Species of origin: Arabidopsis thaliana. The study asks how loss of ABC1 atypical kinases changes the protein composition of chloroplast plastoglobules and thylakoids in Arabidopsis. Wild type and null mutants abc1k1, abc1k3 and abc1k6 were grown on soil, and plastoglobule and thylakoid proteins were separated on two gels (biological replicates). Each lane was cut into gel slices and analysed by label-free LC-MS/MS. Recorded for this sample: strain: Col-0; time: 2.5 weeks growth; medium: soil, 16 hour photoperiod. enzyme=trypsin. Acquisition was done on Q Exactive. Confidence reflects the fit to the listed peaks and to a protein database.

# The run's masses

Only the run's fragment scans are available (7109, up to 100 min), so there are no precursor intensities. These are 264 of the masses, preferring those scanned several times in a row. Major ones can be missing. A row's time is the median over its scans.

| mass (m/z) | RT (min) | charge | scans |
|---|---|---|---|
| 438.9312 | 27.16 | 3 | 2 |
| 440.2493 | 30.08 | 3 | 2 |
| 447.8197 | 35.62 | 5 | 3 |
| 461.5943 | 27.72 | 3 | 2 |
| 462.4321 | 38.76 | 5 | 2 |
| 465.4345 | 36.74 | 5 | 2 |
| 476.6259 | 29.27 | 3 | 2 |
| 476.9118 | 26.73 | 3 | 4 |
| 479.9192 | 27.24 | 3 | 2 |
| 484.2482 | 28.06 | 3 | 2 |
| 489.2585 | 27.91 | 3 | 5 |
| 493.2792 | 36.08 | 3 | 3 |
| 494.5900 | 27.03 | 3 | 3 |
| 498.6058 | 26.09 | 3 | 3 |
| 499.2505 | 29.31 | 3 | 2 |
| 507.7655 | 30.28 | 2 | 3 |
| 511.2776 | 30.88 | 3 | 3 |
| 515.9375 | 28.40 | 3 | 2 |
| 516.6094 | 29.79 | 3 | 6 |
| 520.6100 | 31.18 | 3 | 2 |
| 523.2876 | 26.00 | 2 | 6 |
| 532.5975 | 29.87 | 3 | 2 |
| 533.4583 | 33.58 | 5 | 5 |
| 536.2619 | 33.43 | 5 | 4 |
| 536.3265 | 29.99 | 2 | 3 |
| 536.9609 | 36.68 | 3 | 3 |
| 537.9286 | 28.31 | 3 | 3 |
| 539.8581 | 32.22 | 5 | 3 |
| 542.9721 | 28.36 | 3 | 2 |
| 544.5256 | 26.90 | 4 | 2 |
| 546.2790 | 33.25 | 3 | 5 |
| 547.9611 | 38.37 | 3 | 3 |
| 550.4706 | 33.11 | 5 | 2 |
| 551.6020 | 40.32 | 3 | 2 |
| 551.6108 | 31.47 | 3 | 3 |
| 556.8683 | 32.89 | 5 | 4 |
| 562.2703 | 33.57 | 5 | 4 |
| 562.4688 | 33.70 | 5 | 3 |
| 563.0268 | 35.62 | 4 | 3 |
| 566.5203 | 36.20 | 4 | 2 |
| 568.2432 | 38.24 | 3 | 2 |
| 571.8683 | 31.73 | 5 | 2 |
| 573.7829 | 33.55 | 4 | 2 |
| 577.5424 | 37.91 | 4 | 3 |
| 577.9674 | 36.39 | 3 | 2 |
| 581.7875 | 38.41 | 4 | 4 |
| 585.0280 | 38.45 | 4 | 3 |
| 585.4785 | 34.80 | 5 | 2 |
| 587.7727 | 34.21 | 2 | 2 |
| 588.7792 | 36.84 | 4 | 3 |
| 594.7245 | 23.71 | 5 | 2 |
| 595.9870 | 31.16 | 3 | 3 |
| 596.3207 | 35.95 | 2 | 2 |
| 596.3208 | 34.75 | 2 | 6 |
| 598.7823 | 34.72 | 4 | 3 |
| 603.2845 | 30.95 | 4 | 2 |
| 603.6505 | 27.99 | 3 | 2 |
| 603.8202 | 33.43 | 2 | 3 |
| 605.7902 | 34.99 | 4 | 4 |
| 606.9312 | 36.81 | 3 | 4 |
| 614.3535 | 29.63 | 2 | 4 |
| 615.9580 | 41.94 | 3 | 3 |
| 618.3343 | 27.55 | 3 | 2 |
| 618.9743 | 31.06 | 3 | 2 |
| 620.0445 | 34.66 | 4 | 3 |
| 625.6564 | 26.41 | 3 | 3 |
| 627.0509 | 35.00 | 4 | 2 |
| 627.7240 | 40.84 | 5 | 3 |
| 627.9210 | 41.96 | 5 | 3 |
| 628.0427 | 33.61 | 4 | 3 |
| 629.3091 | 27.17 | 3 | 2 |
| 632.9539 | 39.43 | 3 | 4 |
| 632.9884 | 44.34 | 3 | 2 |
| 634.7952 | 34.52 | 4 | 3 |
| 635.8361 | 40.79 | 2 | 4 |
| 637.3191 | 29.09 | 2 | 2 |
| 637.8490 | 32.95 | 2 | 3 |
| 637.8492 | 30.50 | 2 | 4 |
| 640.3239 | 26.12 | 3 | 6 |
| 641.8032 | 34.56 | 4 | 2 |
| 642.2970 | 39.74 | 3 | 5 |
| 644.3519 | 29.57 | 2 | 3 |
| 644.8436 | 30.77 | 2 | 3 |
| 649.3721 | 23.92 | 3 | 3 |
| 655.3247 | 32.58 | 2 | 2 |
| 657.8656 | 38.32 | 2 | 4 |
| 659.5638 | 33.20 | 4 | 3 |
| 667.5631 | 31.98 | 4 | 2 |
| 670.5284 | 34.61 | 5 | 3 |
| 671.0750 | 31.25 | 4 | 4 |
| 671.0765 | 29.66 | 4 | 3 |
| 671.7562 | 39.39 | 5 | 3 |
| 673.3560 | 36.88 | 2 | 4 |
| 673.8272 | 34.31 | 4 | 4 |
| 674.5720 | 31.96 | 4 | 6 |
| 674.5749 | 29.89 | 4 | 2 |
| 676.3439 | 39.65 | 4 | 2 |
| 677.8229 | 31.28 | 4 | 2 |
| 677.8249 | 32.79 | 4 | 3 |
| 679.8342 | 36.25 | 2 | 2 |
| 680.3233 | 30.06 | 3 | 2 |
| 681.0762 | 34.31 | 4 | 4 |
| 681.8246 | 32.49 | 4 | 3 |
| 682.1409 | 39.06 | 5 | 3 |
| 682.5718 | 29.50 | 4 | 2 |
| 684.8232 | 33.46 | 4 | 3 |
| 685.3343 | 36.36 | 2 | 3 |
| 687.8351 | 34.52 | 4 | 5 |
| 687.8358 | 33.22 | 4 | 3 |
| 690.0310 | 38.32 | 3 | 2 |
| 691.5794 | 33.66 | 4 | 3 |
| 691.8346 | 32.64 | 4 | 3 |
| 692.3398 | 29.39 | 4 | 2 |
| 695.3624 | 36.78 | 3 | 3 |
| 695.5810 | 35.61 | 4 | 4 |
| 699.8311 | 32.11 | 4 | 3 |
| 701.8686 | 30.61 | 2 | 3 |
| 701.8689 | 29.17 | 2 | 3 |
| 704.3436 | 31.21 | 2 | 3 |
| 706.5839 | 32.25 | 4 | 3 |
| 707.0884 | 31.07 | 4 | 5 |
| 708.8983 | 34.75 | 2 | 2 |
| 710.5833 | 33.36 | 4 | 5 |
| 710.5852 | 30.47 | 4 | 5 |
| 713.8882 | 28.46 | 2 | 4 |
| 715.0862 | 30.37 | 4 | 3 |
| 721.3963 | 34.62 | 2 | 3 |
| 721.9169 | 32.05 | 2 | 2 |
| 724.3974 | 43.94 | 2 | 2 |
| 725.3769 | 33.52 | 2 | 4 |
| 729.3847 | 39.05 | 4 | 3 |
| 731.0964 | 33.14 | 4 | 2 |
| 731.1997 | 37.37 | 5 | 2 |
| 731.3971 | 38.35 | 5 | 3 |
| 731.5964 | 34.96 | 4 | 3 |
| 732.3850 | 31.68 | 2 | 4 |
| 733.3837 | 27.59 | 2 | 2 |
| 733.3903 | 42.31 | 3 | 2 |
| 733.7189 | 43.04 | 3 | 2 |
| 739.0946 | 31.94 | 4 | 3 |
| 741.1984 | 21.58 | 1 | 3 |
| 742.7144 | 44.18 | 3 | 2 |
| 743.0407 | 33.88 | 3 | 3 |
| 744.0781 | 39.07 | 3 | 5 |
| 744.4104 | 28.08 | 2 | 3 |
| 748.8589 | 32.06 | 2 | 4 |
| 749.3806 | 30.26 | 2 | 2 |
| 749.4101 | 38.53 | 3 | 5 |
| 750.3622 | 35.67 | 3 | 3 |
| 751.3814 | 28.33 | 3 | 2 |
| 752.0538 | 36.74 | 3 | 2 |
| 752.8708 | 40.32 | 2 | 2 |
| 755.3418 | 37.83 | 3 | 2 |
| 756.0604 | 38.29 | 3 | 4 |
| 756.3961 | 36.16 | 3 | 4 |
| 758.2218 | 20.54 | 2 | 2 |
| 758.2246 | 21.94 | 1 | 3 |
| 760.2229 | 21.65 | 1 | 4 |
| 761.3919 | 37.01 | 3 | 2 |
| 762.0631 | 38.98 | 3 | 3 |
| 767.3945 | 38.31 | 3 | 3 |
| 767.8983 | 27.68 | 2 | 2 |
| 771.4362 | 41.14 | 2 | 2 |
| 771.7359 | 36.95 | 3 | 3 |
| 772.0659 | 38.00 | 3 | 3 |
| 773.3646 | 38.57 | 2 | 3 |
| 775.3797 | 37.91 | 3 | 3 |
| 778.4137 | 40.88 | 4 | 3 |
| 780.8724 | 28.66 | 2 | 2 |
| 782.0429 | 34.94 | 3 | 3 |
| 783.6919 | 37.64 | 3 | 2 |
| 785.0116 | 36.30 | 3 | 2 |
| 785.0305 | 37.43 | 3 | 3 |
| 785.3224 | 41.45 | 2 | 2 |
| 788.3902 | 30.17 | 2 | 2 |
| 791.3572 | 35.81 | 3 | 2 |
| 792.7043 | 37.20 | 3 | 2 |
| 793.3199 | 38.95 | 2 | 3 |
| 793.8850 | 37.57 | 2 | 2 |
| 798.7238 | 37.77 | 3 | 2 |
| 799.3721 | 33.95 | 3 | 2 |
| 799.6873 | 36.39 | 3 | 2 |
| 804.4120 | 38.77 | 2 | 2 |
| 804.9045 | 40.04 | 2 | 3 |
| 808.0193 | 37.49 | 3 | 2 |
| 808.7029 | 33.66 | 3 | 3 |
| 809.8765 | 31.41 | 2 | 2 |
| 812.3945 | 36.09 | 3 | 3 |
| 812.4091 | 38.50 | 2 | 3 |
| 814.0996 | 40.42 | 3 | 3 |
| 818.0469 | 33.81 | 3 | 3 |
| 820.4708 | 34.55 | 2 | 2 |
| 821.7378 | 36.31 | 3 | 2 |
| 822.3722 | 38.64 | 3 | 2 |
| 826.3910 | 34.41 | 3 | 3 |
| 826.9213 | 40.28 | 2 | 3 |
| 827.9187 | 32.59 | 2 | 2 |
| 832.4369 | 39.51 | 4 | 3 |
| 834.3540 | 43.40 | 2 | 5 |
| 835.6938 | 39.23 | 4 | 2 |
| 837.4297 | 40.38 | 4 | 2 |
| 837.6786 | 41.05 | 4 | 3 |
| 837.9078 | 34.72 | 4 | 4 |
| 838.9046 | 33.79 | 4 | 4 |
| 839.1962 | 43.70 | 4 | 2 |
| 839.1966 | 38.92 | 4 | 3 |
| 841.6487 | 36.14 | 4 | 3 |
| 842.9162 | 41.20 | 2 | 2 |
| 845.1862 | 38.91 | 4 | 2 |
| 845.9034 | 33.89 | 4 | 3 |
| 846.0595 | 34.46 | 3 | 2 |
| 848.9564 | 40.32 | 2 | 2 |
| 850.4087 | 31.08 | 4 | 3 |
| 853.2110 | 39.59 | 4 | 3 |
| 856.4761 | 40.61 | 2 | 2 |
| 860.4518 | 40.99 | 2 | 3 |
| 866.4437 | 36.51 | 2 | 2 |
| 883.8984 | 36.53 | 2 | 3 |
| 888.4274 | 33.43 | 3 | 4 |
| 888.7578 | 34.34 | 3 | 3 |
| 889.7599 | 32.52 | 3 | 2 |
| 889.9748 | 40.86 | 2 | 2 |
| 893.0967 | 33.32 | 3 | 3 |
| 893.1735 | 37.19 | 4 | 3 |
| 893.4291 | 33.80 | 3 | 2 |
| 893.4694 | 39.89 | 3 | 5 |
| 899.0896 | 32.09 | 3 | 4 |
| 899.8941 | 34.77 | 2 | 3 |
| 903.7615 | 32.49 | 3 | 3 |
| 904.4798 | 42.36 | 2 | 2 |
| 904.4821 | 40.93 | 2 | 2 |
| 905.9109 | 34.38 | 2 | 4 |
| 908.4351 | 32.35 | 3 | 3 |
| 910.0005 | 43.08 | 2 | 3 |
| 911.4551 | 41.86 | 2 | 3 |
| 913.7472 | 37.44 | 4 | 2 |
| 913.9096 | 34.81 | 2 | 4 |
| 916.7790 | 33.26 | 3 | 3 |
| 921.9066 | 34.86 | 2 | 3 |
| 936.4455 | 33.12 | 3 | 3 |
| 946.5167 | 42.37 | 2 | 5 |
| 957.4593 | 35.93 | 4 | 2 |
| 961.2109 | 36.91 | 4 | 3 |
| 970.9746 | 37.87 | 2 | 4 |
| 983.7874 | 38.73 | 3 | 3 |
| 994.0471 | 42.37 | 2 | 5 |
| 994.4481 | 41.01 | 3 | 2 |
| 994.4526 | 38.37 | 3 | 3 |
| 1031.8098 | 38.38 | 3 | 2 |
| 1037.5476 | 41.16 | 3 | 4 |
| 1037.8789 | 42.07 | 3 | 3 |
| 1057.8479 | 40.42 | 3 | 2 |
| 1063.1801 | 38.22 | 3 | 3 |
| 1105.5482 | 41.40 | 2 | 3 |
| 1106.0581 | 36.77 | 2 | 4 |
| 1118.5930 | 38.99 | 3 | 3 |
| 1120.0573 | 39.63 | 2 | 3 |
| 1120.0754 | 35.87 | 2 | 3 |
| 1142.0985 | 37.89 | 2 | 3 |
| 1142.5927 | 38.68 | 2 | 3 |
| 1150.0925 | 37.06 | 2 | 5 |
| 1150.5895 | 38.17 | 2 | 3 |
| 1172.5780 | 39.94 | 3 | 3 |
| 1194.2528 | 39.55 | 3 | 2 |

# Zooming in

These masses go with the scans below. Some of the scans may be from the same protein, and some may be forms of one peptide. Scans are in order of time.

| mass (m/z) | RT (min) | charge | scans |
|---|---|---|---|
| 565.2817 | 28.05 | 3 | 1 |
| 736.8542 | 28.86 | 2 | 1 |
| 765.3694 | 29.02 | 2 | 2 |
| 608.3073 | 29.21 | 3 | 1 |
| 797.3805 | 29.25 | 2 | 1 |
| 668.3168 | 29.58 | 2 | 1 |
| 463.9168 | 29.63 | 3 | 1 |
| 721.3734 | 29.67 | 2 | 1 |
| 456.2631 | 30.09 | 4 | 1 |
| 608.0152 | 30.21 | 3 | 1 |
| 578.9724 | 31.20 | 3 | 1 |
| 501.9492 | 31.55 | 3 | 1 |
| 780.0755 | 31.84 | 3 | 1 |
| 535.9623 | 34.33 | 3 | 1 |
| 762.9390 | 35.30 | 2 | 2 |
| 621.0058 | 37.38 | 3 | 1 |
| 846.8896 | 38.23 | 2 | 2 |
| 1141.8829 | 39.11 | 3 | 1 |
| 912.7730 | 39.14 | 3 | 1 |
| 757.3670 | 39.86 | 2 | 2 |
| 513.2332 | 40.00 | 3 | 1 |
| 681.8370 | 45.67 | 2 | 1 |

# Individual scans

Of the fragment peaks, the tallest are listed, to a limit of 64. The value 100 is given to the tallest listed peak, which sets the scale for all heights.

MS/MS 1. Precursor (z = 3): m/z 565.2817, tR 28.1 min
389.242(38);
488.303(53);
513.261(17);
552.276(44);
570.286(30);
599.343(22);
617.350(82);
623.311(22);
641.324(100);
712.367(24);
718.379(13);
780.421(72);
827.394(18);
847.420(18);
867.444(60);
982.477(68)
Ion assignments: y3 (389.242); y4 (488.303); y5 (617.350); y6 (780.421); y7 (867.444); y8 (982.477); b6 (570.286); b7 (641.324); b8 (712.367); b9 (827.394); y5-H2O (599.343); b6-H2O (552.276); b7-H2O (623.311); precursor 2+ (847.420)
Match: GAKPESAADSYEVLEK, 99%
Source protein: Isoleucine--tRNA ligase, cytoplasmic (At4g10320, F4JLM5)

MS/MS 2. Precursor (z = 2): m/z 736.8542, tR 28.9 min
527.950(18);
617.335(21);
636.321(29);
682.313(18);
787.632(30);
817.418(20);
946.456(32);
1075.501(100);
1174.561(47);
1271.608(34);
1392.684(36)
Ion assignments: y5 (617.335); y7 (817.418); y8 (946.456); y9 (1075.501); y10 (1174.561); y11 (1271.608); y11 2+ (636.321)
Match: SNPVEEEATNNIR, 99%
Source protein: DNA polymerase V family (MSJ1.26, Q9FGF4)

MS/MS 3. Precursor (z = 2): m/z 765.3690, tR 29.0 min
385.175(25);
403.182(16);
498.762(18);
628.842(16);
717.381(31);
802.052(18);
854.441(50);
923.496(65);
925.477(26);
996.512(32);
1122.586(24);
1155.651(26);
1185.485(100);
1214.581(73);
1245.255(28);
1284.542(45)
Ion assignments: y7 (717.381); y8 (854.441); y9 (925.477); y10 (996.512); y10 2+ (498.762); y12 (1214.581); b4 (403.182); b12 (1185.485); b13 (1284.542); b4-H2O (385.175)
Match: DSLSMAAHADGEVVK, 99%
Source protein: Probable phosphoribosylformylglycinamidine synthase, chloroplastic/mitochondrial (At1g74260, Q9M8D3)

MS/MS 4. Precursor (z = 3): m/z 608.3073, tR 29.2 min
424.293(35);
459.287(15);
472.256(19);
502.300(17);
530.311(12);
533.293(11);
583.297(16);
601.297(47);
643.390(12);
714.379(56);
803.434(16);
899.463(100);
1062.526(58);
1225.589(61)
Ion assignments: y4 (472.256); y5 (601.297); y6 (714.379); y8 (899.463); y9 (1062.526); y10 (1225.589)
Match: IQEQVYYGQIESHTK, 90%
Source protein: UDP-glucose:glycoprotein glucosyltransferase (UGGT, Q0WL80)

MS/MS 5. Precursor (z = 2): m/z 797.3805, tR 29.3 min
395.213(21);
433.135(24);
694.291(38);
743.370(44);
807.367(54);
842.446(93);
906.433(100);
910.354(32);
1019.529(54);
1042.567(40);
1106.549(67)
Ion assignments: y5 (694.291); y6 (807.367); y7 (906.433); y8 (1019.529); y9 (1106.549); y6-CH4SO (743.370)
Match: ETEQSIVLNEM[Oxidation]ER, 90%
Source protein: Uncharacterized protein At5g23890 (At5g23890, Q8H149)

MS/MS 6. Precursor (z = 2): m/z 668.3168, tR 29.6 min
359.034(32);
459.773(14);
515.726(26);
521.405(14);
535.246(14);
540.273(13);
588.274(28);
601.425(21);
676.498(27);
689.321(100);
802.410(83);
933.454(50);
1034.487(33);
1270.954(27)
Ion assignments: y5 (588.274); y6 (689.321); y7 (802.410); y8 (933.454); y9 (1034.487)
Match: SDVTMLTSDNPR, 90%
Source protein: UDP-N-acetylmuramoyl-L-alanyl-D-glutamate--2,6-diaminopimelate ligase MurE homolog, chloroplastic (MURE, F4I3P9)

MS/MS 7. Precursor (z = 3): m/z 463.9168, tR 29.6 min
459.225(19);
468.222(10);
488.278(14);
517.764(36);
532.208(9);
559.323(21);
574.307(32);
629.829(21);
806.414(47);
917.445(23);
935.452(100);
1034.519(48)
Ion assignments: y6 (806.414); y7 (935.452); y8 (1034.519); y8 2+ (517.764); y9 2+ (574.307); y7-H2O (917.445); y7-H2O 2+ (459.225); y10-H2O 2+ (629.829); internal-EC[Propionamide]DL (532.208)
Match: LEIVEC[Propionamide]DLEKK, 35%; or none of these, 65%
Source protein: Protein TIC 62, chloroplastic (TIC62, Q8H0U5), if the peptide is right

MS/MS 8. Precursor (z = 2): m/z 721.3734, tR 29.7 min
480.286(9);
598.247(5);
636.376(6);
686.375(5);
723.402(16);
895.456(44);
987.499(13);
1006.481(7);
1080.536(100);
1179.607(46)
Ion assignments: y4 (480.286); y6 (636.376); y7 (723.402); y9 (895.456); y11 (1080.536); y12 (1179.607); y10-NH3 (1006.481)
Match: VYVGQGDSGVAYVK, 90%

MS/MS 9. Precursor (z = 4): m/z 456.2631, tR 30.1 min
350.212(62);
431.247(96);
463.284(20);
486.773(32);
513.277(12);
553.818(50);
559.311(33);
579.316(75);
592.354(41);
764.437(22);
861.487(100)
Ion assignments: y5 (579.316); y7 (764.437); y8 (861.487); y8 2+ (431.247); y11 2+ (559.311); b3 (350.212); b5 (592.354)
Match: LHVIELGAQPGKPSFTK, 90%
Source protein: Clathrin heavy chain 1 (CHC1, Q0WNJ6) (or a close relative)

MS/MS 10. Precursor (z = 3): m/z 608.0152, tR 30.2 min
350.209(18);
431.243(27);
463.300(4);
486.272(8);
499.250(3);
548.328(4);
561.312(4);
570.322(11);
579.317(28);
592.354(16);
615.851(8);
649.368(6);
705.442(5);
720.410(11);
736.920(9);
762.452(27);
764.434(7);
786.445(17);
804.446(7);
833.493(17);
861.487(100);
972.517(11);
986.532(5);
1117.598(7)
The same neutral mass as scan 9, in a different charge state and at about the same time. Recurring here: that scan's b5, y5, y7, y8 and y8 2+.
Ion assignments: y5 (579.317); y7 (764.434); y8 (861.487); y8 2+ (431.243); y11 (1117.598); y12 2+ (615.851); y14 2+ (736.920); y15 2+ (786.445); y16 3+ (570.322); b4 (463.300); b5 (592.354); b6 (705.442); b7 (762.452); b8 (833.493); y5-H2O (561.312); y9-NH3 (972.517); y9-H2O 2+ (486.272)
Match: LHVIELGAQPGKPSFTK, 99%
Source protein: Clathrin heavy chain 1 (CHC1, Q0WNJ6) (or a close relative)

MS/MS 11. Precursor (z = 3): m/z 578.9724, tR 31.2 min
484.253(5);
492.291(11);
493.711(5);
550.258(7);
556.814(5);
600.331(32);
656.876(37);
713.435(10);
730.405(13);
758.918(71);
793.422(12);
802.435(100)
Ion assignments: y6 (713.435); y8 2+ (492.291); y9 2+ (556.814); y10 2+ (600.331); y11 2+ (656.876); y12 2+ (730.405); y13 2+ (758.918); y14 2+ (802.435); y14-H2O 2+ (793.422)
Match: MSGFLSENRPVQTLR, 99%
Source protein: 2-oxoglutarate dehydrogenase, mitochondrial (AT9943_LOCUS23167, A0A7G2FPY4)

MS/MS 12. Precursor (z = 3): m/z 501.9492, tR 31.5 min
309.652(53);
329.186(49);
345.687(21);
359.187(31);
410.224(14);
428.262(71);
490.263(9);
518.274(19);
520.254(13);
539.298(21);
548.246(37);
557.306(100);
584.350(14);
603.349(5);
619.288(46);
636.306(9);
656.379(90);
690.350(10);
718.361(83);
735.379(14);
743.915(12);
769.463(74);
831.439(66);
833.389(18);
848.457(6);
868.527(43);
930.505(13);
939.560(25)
Ion assignments: y4 (428.262); y5 (557.306); y6 (656.379); y7 (769.463); y8 (868.527); y9 (939.560); b6 (636.306); b7 (735.379); b8 (848.457); y5-H2O (539.298); b5-NH3 (548.246); b6-NH3 (619.288); b6-H2O 2+ (309.652); b7-NH3 (718.361); b7-H2O 2+ (359.187); b8-NH3 (831.439); b9-NH3 (930.505)
Match: QEGLHAVIVEVGPR, 90%
Source protein: Probable phosphoribosylformylglycinamidine synthase, chloroplastic/mitochondrial (At1g74260, Q9M8D3)

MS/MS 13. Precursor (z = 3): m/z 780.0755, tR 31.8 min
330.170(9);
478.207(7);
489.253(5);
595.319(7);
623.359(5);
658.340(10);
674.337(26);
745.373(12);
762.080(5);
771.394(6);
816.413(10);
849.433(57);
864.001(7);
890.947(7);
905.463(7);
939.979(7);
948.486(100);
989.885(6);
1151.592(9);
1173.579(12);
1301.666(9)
Ion assignments: y4 (478.207); y6 (674.337); y7 (745.373); y8 (816.413); y11 (1173.579); y12 (1301.666); y16 2+ (849.433); y18 2+ (948.486); b3 (330.170); y17-H2O 2+ (890.947); y18-NH3 2+ (939.979)
Match: EVTIPTPVAEKEEVAAPVSDEK, 90%
Source protein: Patellin-1 (PATL1, Q56WK6)

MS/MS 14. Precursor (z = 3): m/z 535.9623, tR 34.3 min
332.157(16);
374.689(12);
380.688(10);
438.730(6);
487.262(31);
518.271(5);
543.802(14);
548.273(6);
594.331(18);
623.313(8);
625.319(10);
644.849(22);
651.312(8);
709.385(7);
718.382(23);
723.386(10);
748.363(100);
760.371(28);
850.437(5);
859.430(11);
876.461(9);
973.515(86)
Ion assignments: y7 (651.312); y8 (748.363); y8 2+ (374.689); y9 (876.461); y9 2+ (438.730); y10 (973.515); y10 2+ (487.262); y11 2+ (543.802); y12 2+ (594.331); y13 2+ (644.849); y14 2+ (718.382); y9-NH3 (859.430); y14-H2O 2+ (709.385)
Match: GIFTTLPKPGGGEFGK, 99%
Source protein: Aconitate hydratase 3, mitochondrial (ACO3, Q9SIB9)

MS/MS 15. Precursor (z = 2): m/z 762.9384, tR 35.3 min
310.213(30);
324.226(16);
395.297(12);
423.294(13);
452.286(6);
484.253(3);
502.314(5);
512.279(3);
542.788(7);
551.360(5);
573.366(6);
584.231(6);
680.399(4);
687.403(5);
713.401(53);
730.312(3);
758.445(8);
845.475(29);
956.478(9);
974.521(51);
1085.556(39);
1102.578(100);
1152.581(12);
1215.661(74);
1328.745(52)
Ion assignments: y5 (573.366); y6 (687.403); y7 (758.445); y8 (845.475); y9 (974.521); y10 (1102.578); y11 (1215.661); y12 (1328.745); y13 2+ (713.401); b3 (310.213); b4 (423.294); b5 (551.360); b6 (680.399); b11 (1152.581); y10-NH3 (1085.556); y10-H2O 2+ (542.788); internal-PLI (324.226); internal-PLIQ (452.286)
Match: VPLIQESANAELLK, 99%
Source protein: Probable phosphoribosylformylglycinamidine synthase, chloroplastic/mitochondrial (At1g74260, Q9M8D3)

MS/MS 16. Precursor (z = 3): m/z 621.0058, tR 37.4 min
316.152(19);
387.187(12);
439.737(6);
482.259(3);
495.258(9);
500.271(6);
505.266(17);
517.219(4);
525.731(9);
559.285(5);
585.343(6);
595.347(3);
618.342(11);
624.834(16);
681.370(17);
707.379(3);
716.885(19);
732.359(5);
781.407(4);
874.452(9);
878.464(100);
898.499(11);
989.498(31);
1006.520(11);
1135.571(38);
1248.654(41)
Ion assignments: y4 (505.266); y5 (618.342); y6 (781.407); y7 (878.464); y7 2+ (439.737); y8 (1006.520); y9 (1135.571); y10 (1248.654); y10 2+ (624.834); y11 2+ (681.370); y12 2+ (716.885); y15 2+ (874.452); b3 (316.152); b5 (500.271); y8-NH3 (989.498); y8-NH3 2+ (495.258); y9-H2O 2+ (559.285); b5-H2O (482.259); b6-H2O (595.347); internal-DSLA (387.187); internal-PYIKDD (732.359)
Match: LDSLALLEQPYIKDDK, 99%
Source protein: Polyprotein of EF-Ts, chloroplastic (PETs, Q9SZD6)

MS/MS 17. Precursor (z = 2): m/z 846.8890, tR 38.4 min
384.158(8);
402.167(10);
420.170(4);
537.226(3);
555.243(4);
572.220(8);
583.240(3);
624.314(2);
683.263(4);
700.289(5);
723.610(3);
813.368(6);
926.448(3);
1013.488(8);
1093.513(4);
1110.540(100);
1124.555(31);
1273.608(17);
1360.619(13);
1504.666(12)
Ion assignments: none
Match: unassigned

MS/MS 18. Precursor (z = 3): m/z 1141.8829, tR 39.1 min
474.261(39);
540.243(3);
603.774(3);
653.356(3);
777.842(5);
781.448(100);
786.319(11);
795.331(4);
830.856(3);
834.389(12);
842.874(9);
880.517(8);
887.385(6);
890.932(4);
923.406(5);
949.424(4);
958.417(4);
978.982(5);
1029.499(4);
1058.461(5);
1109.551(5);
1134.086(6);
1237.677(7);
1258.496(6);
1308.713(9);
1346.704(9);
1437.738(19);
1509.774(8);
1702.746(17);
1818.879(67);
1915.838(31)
Ion assignments: y4 (474.261); y7 (781.448); y8 (880.517); y11 (1237.677); y12 (1308.713); y13 (1437.738); b11 (1258.496); b14 2+ (795.331); b15 (1702.746); b16 2+ (887.385); b18 (1915.838); b18 2+ (958.417); b20 2+ (1058.461); b14-H2O 2+ (786.319); b15-H2O 2+ (842.874); b18-H2O 2+ (949.424)
Match: AEDDSPEKEEQTETLAAAAEAEEVVPPIPETK, 90%
Source protein: Polyprotein of EF-Ts, chloroplastic (PETs, Q9SZD6)

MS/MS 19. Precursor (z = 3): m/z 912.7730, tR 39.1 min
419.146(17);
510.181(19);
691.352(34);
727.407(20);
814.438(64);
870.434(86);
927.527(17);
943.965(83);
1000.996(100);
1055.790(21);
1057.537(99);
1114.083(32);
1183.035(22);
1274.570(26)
Ion assignments: y7 (727.407); y8 (814.438); y9 (927.527); y13 2+ (691.352); y17 2+ (870.434); y18 2+ (943.965); y19 2+ (1000.996); y20 2+ (1057.537); y21 2+ (1114.083)
Match: DAYC[Carbamidomethyl]LLNFGDSVTTDHISPAGNIQK, 90%
Source protein: Aconitate hydratase 2, mitochondrial (ACO2, Q94A28)

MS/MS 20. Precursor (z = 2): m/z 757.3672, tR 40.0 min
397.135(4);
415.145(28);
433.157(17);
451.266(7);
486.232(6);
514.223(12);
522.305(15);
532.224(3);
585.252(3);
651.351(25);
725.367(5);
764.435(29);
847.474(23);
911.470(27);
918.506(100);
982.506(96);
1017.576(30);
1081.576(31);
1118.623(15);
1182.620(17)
Ion assignments: y3 (451.266); y4 (522.305); y5 (651.351); y6 (764.435); y7 (911.470); y8 (982.506); y9 (1081.576); y10 (1182.620); b4 (433.157); b5 (532.224); y7-CH4SO (847.474); y8-CH4SO (918.506); y9-CH4SO (1017.576); y10-CH4SO (1118.623); b4-H2O (415.145); b5-H2O (514.223); b6-H2O (585.252); precursor-CH4SO 2+ (725.367)
Match: SDETVAM[Oxidation]IEAYLR, 99%
Source protein: Aconitate hydratase 3, mitochondrial (ACO3, Q9SIB9)

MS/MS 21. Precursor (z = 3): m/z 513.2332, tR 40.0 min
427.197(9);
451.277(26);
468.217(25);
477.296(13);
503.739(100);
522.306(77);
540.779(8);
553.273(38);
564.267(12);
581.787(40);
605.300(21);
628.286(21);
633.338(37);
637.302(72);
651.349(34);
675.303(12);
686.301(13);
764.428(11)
Ion assignments: y4 (522.306); y5 (675.303); y7 2+ (468.217); y8 2+ (503.739); y9 2+ (553.273); b7-CH4SO (686.301)
Match: SDETVAM[Oxidation]IEAYLR + an aluminium ion in place of three protons (+23.958 Da) (site open), 40%; or none of these, 60%
Source protein: Aconitate hydratase 3, mitochondrial (ACO3, Q9SIB9), if the peptide is right

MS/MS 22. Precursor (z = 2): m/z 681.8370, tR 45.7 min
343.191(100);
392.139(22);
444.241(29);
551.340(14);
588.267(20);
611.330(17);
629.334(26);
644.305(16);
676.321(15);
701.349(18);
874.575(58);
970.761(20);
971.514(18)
Ion assignments: y3 (343.191); y4 (444.241); y9 (971.514); b3 (392.139); b5 (588.267); b6 (701.349); y6-H2O (644.305)
Match: DFEPVLSMTPLN, 90%
Source protein: Photosystem II CP43 reaction center protein (psbC, P56778)

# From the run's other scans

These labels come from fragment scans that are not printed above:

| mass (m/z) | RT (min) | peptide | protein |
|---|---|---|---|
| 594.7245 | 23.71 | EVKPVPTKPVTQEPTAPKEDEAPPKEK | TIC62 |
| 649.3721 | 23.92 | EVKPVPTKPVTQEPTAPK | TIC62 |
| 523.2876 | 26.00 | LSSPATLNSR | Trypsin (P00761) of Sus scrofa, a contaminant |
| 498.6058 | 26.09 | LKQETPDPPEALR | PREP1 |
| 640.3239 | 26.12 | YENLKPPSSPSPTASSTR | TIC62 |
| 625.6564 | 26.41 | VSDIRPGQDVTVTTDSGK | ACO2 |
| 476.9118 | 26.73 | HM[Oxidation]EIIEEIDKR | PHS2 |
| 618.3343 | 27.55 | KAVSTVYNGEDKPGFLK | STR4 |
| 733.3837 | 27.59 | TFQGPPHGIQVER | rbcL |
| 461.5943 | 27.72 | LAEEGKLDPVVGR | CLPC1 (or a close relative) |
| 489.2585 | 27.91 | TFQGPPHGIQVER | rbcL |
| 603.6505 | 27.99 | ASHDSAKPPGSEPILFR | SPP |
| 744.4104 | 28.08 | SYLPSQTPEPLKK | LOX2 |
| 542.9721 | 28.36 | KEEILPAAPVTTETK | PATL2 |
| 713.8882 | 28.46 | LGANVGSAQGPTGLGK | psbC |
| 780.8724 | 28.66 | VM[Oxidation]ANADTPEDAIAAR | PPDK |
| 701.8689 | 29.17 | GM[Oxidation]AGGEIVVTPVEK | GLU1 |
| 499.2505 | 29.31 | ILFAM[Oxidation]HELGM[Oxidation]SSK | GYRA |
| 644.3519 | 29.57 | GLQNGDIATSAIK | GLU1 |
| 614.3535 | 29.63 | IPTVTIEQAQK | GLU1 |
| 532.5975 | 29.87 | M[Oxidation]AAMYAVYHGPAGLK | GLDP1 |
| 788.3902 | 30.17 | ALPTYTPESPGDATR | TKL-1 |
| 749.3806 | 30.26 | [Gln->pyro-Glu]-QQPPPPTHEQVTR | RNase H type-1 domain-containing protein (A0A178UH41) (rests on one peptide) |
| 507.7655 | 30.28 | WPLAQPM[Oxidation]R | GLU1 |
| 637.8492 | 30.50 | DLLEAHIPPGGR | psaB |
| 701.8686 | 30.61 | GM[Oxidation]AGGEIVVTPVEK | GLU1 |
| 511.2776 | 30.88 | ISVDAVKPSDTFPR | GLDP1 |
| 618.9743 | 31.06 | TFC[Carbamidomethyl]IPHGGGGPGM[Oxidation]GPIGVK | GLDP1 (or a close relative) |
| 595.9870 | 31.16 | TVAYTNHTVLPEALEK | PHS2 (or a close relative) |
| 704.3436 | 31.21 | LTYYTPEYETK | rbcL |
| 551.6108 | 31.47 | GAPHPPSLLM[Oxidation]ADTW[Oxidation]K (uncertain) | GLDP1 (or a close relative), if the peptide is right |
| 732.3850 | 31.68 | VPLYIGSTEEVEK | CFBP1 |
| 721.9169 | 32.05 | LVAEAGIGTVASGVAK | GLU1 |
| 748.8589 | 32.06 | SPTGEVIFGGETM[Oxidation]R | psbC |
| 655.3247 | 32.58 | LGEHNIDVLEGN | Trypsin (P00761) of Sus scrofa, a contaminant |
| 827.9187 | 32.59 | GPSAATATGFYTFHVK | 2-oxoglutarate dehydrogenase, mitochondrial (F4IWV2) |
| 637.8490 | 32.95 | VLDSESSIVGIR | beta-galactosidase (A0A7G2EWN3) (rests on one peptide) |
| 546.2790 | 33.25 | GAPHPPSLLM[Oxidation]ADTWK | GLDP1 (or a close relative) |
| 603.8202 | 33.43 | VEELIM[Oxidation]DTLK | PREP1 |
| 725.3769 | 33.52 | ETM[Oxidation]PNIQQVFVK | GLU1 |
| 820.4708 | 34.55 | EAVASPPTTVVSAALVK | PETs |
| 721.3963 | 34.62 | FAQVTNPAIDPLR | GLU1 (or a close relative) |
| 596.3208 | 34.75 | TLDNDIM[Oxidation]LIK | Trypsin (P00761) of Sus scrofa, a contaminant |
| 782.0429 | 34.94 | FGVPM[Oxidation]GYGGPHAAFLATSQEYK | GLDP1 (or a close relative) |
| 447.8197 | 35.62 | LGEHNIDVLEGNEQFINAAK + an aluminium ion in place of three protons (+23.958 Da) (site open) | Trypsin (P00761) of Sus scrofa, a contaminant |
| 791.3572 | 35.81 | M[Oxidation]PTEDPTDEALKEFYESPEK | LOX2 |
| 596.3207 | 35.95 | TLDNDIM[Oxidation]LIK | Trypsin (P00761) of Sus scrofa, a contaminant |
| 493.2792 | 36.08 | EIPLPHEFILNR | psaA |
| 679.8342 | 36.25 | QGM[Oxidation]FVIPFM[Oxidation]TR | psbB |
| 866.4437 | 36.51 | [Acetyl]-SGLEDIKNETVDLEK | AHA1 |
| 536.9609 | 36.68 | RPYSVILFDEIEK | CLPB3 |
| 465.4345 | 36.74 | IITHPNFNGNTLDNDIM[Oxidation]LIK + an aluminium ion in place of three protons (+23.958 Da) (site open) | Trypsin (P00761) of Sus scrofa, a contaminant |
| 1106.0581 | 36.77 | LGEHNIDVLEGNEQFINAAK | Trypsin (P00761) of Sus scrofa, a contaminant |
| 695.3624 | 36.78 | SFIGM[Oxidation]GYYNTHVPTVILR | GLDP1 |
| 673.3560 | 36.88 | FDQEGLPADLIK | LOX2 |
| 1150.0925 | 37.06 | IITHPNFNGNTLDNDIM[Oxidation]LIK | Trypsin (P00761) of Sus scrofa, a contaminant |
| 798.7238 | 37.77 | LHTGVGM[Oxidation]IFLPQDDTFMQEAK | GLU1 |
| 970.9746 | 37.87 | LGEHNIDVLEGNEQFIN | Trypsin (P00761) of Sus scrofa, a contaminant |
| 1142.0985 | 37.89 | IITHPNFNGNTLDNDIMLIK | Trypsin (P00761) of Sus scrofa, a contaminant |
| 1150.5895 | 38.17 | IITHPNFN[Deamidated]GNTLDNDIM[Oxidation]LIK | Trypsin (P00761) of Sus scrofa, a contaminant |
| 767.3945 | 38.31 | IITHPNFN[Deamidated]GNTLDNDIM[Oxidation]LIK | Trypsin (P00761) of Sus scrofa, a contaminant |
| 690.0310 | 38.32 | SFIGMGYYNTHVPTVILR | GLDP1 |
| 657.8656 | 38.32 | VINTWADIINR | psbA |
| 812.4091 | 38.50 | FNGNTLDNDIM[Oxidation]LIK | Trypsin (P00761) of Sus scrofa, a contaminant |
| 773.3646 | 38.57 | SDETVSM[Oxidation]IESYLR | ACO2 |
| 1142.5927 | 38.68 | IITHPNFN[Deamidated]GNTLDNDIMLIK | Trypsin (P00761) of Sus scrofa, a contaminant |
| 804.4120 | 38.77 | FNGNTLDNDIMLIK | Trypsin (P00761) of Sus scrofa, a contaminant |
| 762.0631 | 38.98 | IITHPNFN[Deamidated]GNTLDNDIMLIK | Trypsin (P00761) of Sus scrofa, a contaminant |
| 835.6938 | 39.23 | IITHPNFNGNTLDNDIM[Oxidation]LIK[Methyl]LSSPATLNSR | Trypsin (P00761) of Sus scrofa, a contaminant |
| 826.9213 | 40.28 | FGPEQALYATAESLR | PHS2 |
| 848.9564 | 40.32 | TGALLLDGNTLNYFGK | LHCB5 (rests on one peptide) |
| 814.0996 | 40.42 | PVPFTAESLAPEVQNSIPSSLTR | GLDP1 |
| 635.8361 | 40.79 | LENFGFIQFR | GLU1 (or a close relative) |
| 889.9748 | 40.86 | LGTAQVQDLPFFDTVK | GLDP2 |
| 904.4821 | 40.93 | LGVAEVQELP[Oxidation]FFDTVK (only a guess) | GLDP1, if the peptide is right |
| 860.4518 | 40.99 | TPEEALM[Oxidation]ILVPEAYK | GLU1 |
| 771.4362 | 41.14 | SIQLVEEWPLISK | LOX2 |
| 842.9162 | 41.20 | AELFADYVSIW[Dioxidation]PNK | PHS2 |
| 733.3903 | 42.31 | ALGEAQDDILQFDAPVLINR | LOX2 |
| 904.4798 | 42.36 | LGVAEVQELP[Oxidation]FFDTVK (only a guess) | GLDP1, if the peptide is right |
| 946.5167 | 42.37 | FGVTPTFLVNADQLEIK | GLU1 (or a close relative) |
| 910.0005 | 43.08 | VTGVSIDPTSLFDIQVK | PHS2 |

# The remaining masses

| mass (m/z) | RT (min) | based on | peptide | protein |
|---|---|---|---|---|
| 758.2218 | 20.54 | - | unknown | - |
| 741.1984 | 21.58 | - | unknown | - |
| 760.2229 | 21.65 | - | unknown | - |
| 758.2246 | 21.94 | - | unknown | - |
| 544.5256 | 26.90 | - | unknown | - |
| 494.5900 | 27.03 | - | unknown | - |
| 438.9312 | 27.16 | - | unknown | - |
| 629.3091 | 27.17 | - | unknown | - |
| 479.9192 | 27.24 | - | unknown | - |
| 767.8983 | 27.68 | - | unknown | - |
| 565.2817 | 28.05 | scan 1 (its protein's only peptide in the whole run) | GAKPESAADSYEVLEK | At4g10320 (rests on one peptide) |
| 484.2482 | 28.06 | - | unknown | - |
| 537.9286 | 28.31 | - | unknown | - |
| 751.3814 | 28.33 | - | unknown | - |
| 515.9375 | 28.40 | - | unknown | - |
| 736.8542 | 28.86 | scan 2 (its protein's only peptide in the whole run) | SNPVEEEATNNIR | MSJ1.26 (rests on one peptide) |
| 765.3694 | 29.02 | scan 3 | DSLSMAAHADGEVVK | At1g74260 |
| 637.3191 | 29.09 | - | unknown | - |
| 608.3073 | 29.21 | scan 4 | IQEQVYYGQIESHTK | UGGT |
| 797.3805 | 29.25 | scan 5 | ETEQSIVLNEM[Oxidation]ER | Uncharacterized protein At5g23890 (Q8H149) |
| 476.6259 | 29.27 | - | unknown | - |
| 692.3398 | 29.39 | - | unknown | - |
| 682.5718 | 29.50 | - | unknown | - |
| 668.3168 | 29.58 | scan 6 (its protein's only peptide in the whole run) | SDVTMLTSDNPR | MURE (rests on one peptide) |
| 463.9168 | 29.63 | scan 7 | LEIVEC[Propionamide]DLEKK (only a guess) | TIC62, if the peptide is right |
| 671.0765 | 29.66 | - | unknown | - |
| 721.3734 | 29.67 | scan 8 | VYVGQGDSGVAYVK | - |
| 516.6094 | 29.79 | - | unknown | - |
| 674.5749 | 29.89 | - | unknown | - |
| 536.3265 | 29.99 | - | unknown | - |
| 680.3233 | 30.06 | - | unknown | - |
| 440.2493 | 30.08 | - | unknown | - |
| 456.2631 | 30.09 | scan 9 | LHVIELGAQPGKPSFTK | CHC1 (or a close relative) |
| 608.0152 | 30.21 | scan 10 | LHVIELGAQPGKPSFTK | CHC1 (or a close relative) |
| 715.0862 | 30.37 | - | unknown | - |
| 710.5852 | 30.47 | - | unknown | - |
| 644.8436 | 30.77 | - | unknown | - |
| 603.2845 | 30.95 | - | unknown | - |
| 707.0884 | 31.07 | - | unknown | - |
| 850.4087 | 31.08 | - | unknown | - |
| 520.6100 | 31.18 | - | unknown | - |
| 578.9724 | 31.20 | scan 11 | MSGFLSENRPVQTLR | 2-oxoglutarate dehydrogenase, mitochondrial (A0A7G2FPY4) |
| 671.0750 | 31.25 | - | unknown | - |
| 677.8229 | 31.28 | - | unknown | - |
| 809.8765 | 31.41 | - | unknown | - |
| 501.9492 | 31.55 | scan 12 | QEGLHAVIVEVGPR | At1g74260 |
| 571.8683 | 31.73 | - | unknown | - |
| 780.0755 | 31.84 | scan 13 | EVTIPTPVAEKEEVAAPVSDEK | PATL1 |
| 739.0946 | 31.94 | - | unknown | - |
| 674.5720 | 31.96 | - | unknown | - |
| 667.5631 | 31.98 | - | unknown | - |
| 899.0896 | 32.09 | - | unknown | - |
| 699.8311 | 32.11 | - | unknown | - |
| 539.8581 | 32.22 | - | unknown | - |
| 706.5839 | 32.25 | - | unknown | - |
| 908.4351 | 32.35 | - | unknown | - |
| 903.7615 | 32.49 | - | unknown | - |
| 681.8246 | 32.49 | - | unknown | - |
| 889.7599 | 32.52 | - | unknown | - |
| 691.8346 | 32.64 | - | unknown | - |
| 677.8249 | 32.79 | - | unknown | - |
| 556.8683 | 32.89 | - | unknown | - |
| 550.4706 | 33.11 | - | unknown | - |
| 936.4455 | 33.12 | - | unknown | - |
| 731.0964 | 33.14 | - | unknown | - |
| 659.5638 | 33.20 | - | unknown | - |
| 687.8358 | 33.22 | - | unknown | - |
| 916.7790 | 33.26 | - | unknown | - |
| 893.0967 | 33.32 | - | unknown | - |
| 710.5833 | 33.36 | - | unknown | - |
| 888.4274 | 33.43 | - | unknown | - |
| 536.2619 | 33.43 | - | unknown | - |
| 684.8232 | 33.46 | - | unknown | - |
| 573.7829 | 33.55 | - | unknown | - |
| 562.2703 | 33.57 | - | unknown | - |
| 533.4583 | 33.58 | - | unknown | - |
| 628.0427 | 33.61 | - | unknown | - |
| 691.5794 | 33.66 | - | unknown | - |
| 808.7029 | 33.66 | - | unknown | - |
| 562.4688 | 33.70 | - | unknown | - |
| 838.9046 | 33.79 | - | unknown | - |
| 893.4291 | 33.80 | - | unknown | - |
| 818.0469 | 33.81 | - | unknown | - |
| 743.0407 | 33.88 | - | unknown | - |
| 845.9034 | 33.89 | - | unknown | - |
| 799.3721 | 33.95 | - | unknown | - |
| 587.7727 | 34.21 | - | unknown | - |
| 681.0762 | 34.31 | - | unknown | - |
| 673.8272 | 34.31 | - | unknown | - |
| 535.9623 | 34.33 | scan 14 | GIFTTLPKPGGGEFGK | ACO3 |
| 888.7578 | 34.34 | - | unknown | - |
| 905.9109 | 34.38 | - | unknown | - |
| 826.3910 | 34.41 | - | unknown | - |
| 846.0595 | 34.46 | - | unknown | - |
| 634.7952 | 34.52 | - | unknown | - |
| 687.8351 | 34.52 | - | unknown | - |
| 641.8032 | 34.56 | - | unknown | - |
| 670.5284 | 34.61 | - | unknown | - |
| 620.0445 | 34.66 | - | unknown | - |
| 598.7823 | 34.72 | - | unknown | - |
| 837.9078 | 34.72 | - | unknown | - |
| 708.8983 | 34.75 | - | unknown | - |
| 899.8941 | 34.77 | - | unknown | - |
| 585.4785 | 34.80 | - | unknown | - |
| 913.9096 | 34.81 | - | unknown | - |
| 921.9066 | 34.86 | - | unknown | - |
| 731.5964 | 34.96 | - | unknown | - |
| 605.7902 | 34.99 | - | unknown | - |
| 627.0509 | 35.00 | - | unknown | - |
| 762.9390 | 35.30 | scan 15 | VPLIQESANAELLK | At1g74260 |
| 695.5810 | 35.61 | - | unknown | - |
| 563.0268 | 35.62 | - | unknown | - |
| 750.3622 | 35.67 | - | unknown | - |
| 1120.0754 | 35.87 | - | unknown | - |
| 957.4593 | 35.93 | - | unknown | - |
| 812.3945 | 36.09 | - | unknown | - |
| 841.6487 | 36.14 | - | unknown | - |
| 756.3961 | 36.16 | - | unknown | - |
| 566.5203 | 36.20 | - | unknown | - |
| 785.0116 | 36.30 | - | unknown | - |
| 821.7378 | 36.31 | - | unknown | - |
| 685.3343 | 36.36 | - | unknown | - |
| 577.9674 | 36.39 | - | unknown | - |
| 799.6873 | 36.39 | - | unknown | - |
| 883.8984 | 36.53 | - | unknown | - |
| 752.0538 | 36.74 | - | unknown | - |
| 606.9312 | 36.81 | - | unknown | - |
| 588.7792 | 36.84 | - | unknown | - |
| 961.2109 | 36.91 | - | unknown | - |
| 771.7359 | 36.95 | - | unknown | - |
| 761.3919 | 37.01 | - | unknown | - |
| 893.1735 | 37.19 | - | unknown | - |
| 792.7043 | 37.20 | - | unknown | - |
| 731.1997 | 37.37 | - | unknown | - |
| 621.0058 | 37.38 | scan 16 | LDSLALLEQPYIKDDK | PETs |
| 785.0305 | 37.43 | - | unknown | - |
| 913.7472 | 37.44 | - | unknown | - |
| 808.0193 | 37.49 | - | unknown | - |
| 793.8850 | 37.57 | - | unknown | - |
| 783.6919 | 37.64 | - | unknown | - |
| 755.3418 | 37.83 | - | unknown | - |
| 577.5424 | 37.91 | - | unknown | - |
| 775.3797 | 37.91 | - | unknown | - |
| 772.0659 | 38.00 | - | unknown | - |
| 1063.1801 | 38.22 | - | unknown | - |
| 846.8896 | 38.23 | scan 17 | unknown | - |
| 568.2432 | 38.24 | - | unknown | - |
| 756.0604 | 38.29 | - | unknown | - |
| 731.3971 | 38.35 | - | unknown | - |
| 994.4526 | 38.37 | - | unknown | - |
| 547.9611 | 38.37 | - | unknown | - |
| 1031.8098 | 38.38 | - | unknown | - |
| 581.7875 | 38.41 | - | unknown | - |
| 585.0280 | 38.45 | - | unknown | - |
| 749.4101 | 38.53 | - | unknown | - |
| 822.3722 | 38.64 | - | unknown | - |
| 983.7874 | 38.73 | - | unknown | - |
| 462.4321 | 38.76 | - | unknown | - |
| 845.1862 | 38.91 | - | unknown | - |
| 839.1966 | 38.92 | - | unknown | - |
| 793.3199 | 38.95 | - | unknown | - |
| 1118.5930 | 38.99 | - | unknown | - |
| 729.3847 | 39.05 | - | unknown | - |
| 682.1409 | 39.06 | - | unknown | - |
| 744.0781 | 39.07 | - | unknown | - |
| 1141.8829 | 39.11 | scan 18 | AEDDSPEKEEQTETLAAAAEAEEVVPPIPETK | PETs |
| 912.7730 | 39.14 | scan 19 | DAYC[Carbamidomethyl]LLNFGDSVTTDHISPAGNIQK | ACO2 |
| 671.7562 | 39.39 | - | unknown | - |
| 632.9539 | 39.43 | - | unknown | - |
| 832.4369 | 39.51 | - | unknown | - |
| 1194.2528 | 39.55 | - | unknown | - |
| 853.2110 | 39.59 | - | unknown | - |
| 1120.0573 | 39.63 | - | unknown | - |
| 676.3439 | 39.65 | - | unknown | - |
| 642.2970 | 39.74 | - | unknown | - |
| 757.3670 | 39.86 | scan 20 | SDETVAM[Oxidation]IEAYLR | ACO3 |
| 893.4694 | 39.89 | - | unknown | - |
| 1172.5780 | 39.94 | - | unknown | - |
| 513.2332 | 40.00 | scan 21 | SDETVAM[Oxidation]IEAYLR with an aluminium ion in place of three protons (+23.958 Da); the site is not settled (only a guess) | ACO3, if the peptide is right |
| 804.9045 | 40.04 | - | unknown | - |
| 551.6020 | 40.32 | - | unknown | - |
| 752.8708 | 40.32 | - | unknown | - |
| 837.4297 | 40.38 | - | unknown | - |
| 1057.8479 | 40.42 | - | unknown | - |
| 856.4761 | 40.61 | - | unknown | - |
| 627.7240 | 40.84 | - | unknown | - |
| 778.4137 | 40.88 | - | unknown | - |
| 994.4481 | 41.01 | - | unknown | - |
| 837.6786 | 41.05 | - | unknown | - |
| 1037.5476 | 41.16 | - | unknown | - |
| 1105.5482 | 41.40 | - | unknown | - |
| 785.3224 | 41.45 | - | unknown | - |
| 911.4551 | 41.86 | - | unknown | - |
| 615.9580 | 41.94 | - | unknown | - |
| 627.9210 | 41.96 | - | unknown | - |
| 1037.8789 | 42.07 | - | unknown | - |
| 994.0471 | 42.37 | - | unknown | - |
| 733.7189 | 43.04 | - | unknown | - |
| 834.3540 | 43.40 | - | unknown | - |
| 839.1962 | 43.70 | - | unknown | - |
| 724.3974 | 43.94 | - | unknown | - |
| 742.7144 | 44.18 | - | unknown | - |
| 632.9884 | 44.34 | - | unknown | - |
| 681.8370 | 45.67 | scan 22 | DFEPVLSMTPLN | psbC |

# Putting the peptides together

- Scans 3, 12 and 15: 3 peptides of Probable phosphoribosylformylglycinamidine synthase, chloroplastic/mitochondrial (At1g74260, Q9M8D3). These scans cover residues 93-106, 165-178 and 884-898 of its 1407 residues.
- Scans 14 and 20: 2 peptides of Aconitate hydratase 3, mitochondrial (ACO3, Q9SIB9). These scans cover residues 101-116 and 422-434 of its 990 residues. Scan 21 may belong here too.
- Scans 16 and 18: 2 peptides of Polyprotein of EF-Ts, chloroplastic (PETs, Q9SZD6). These scans cover residues 417-448 and 668-683 of its 953 residues.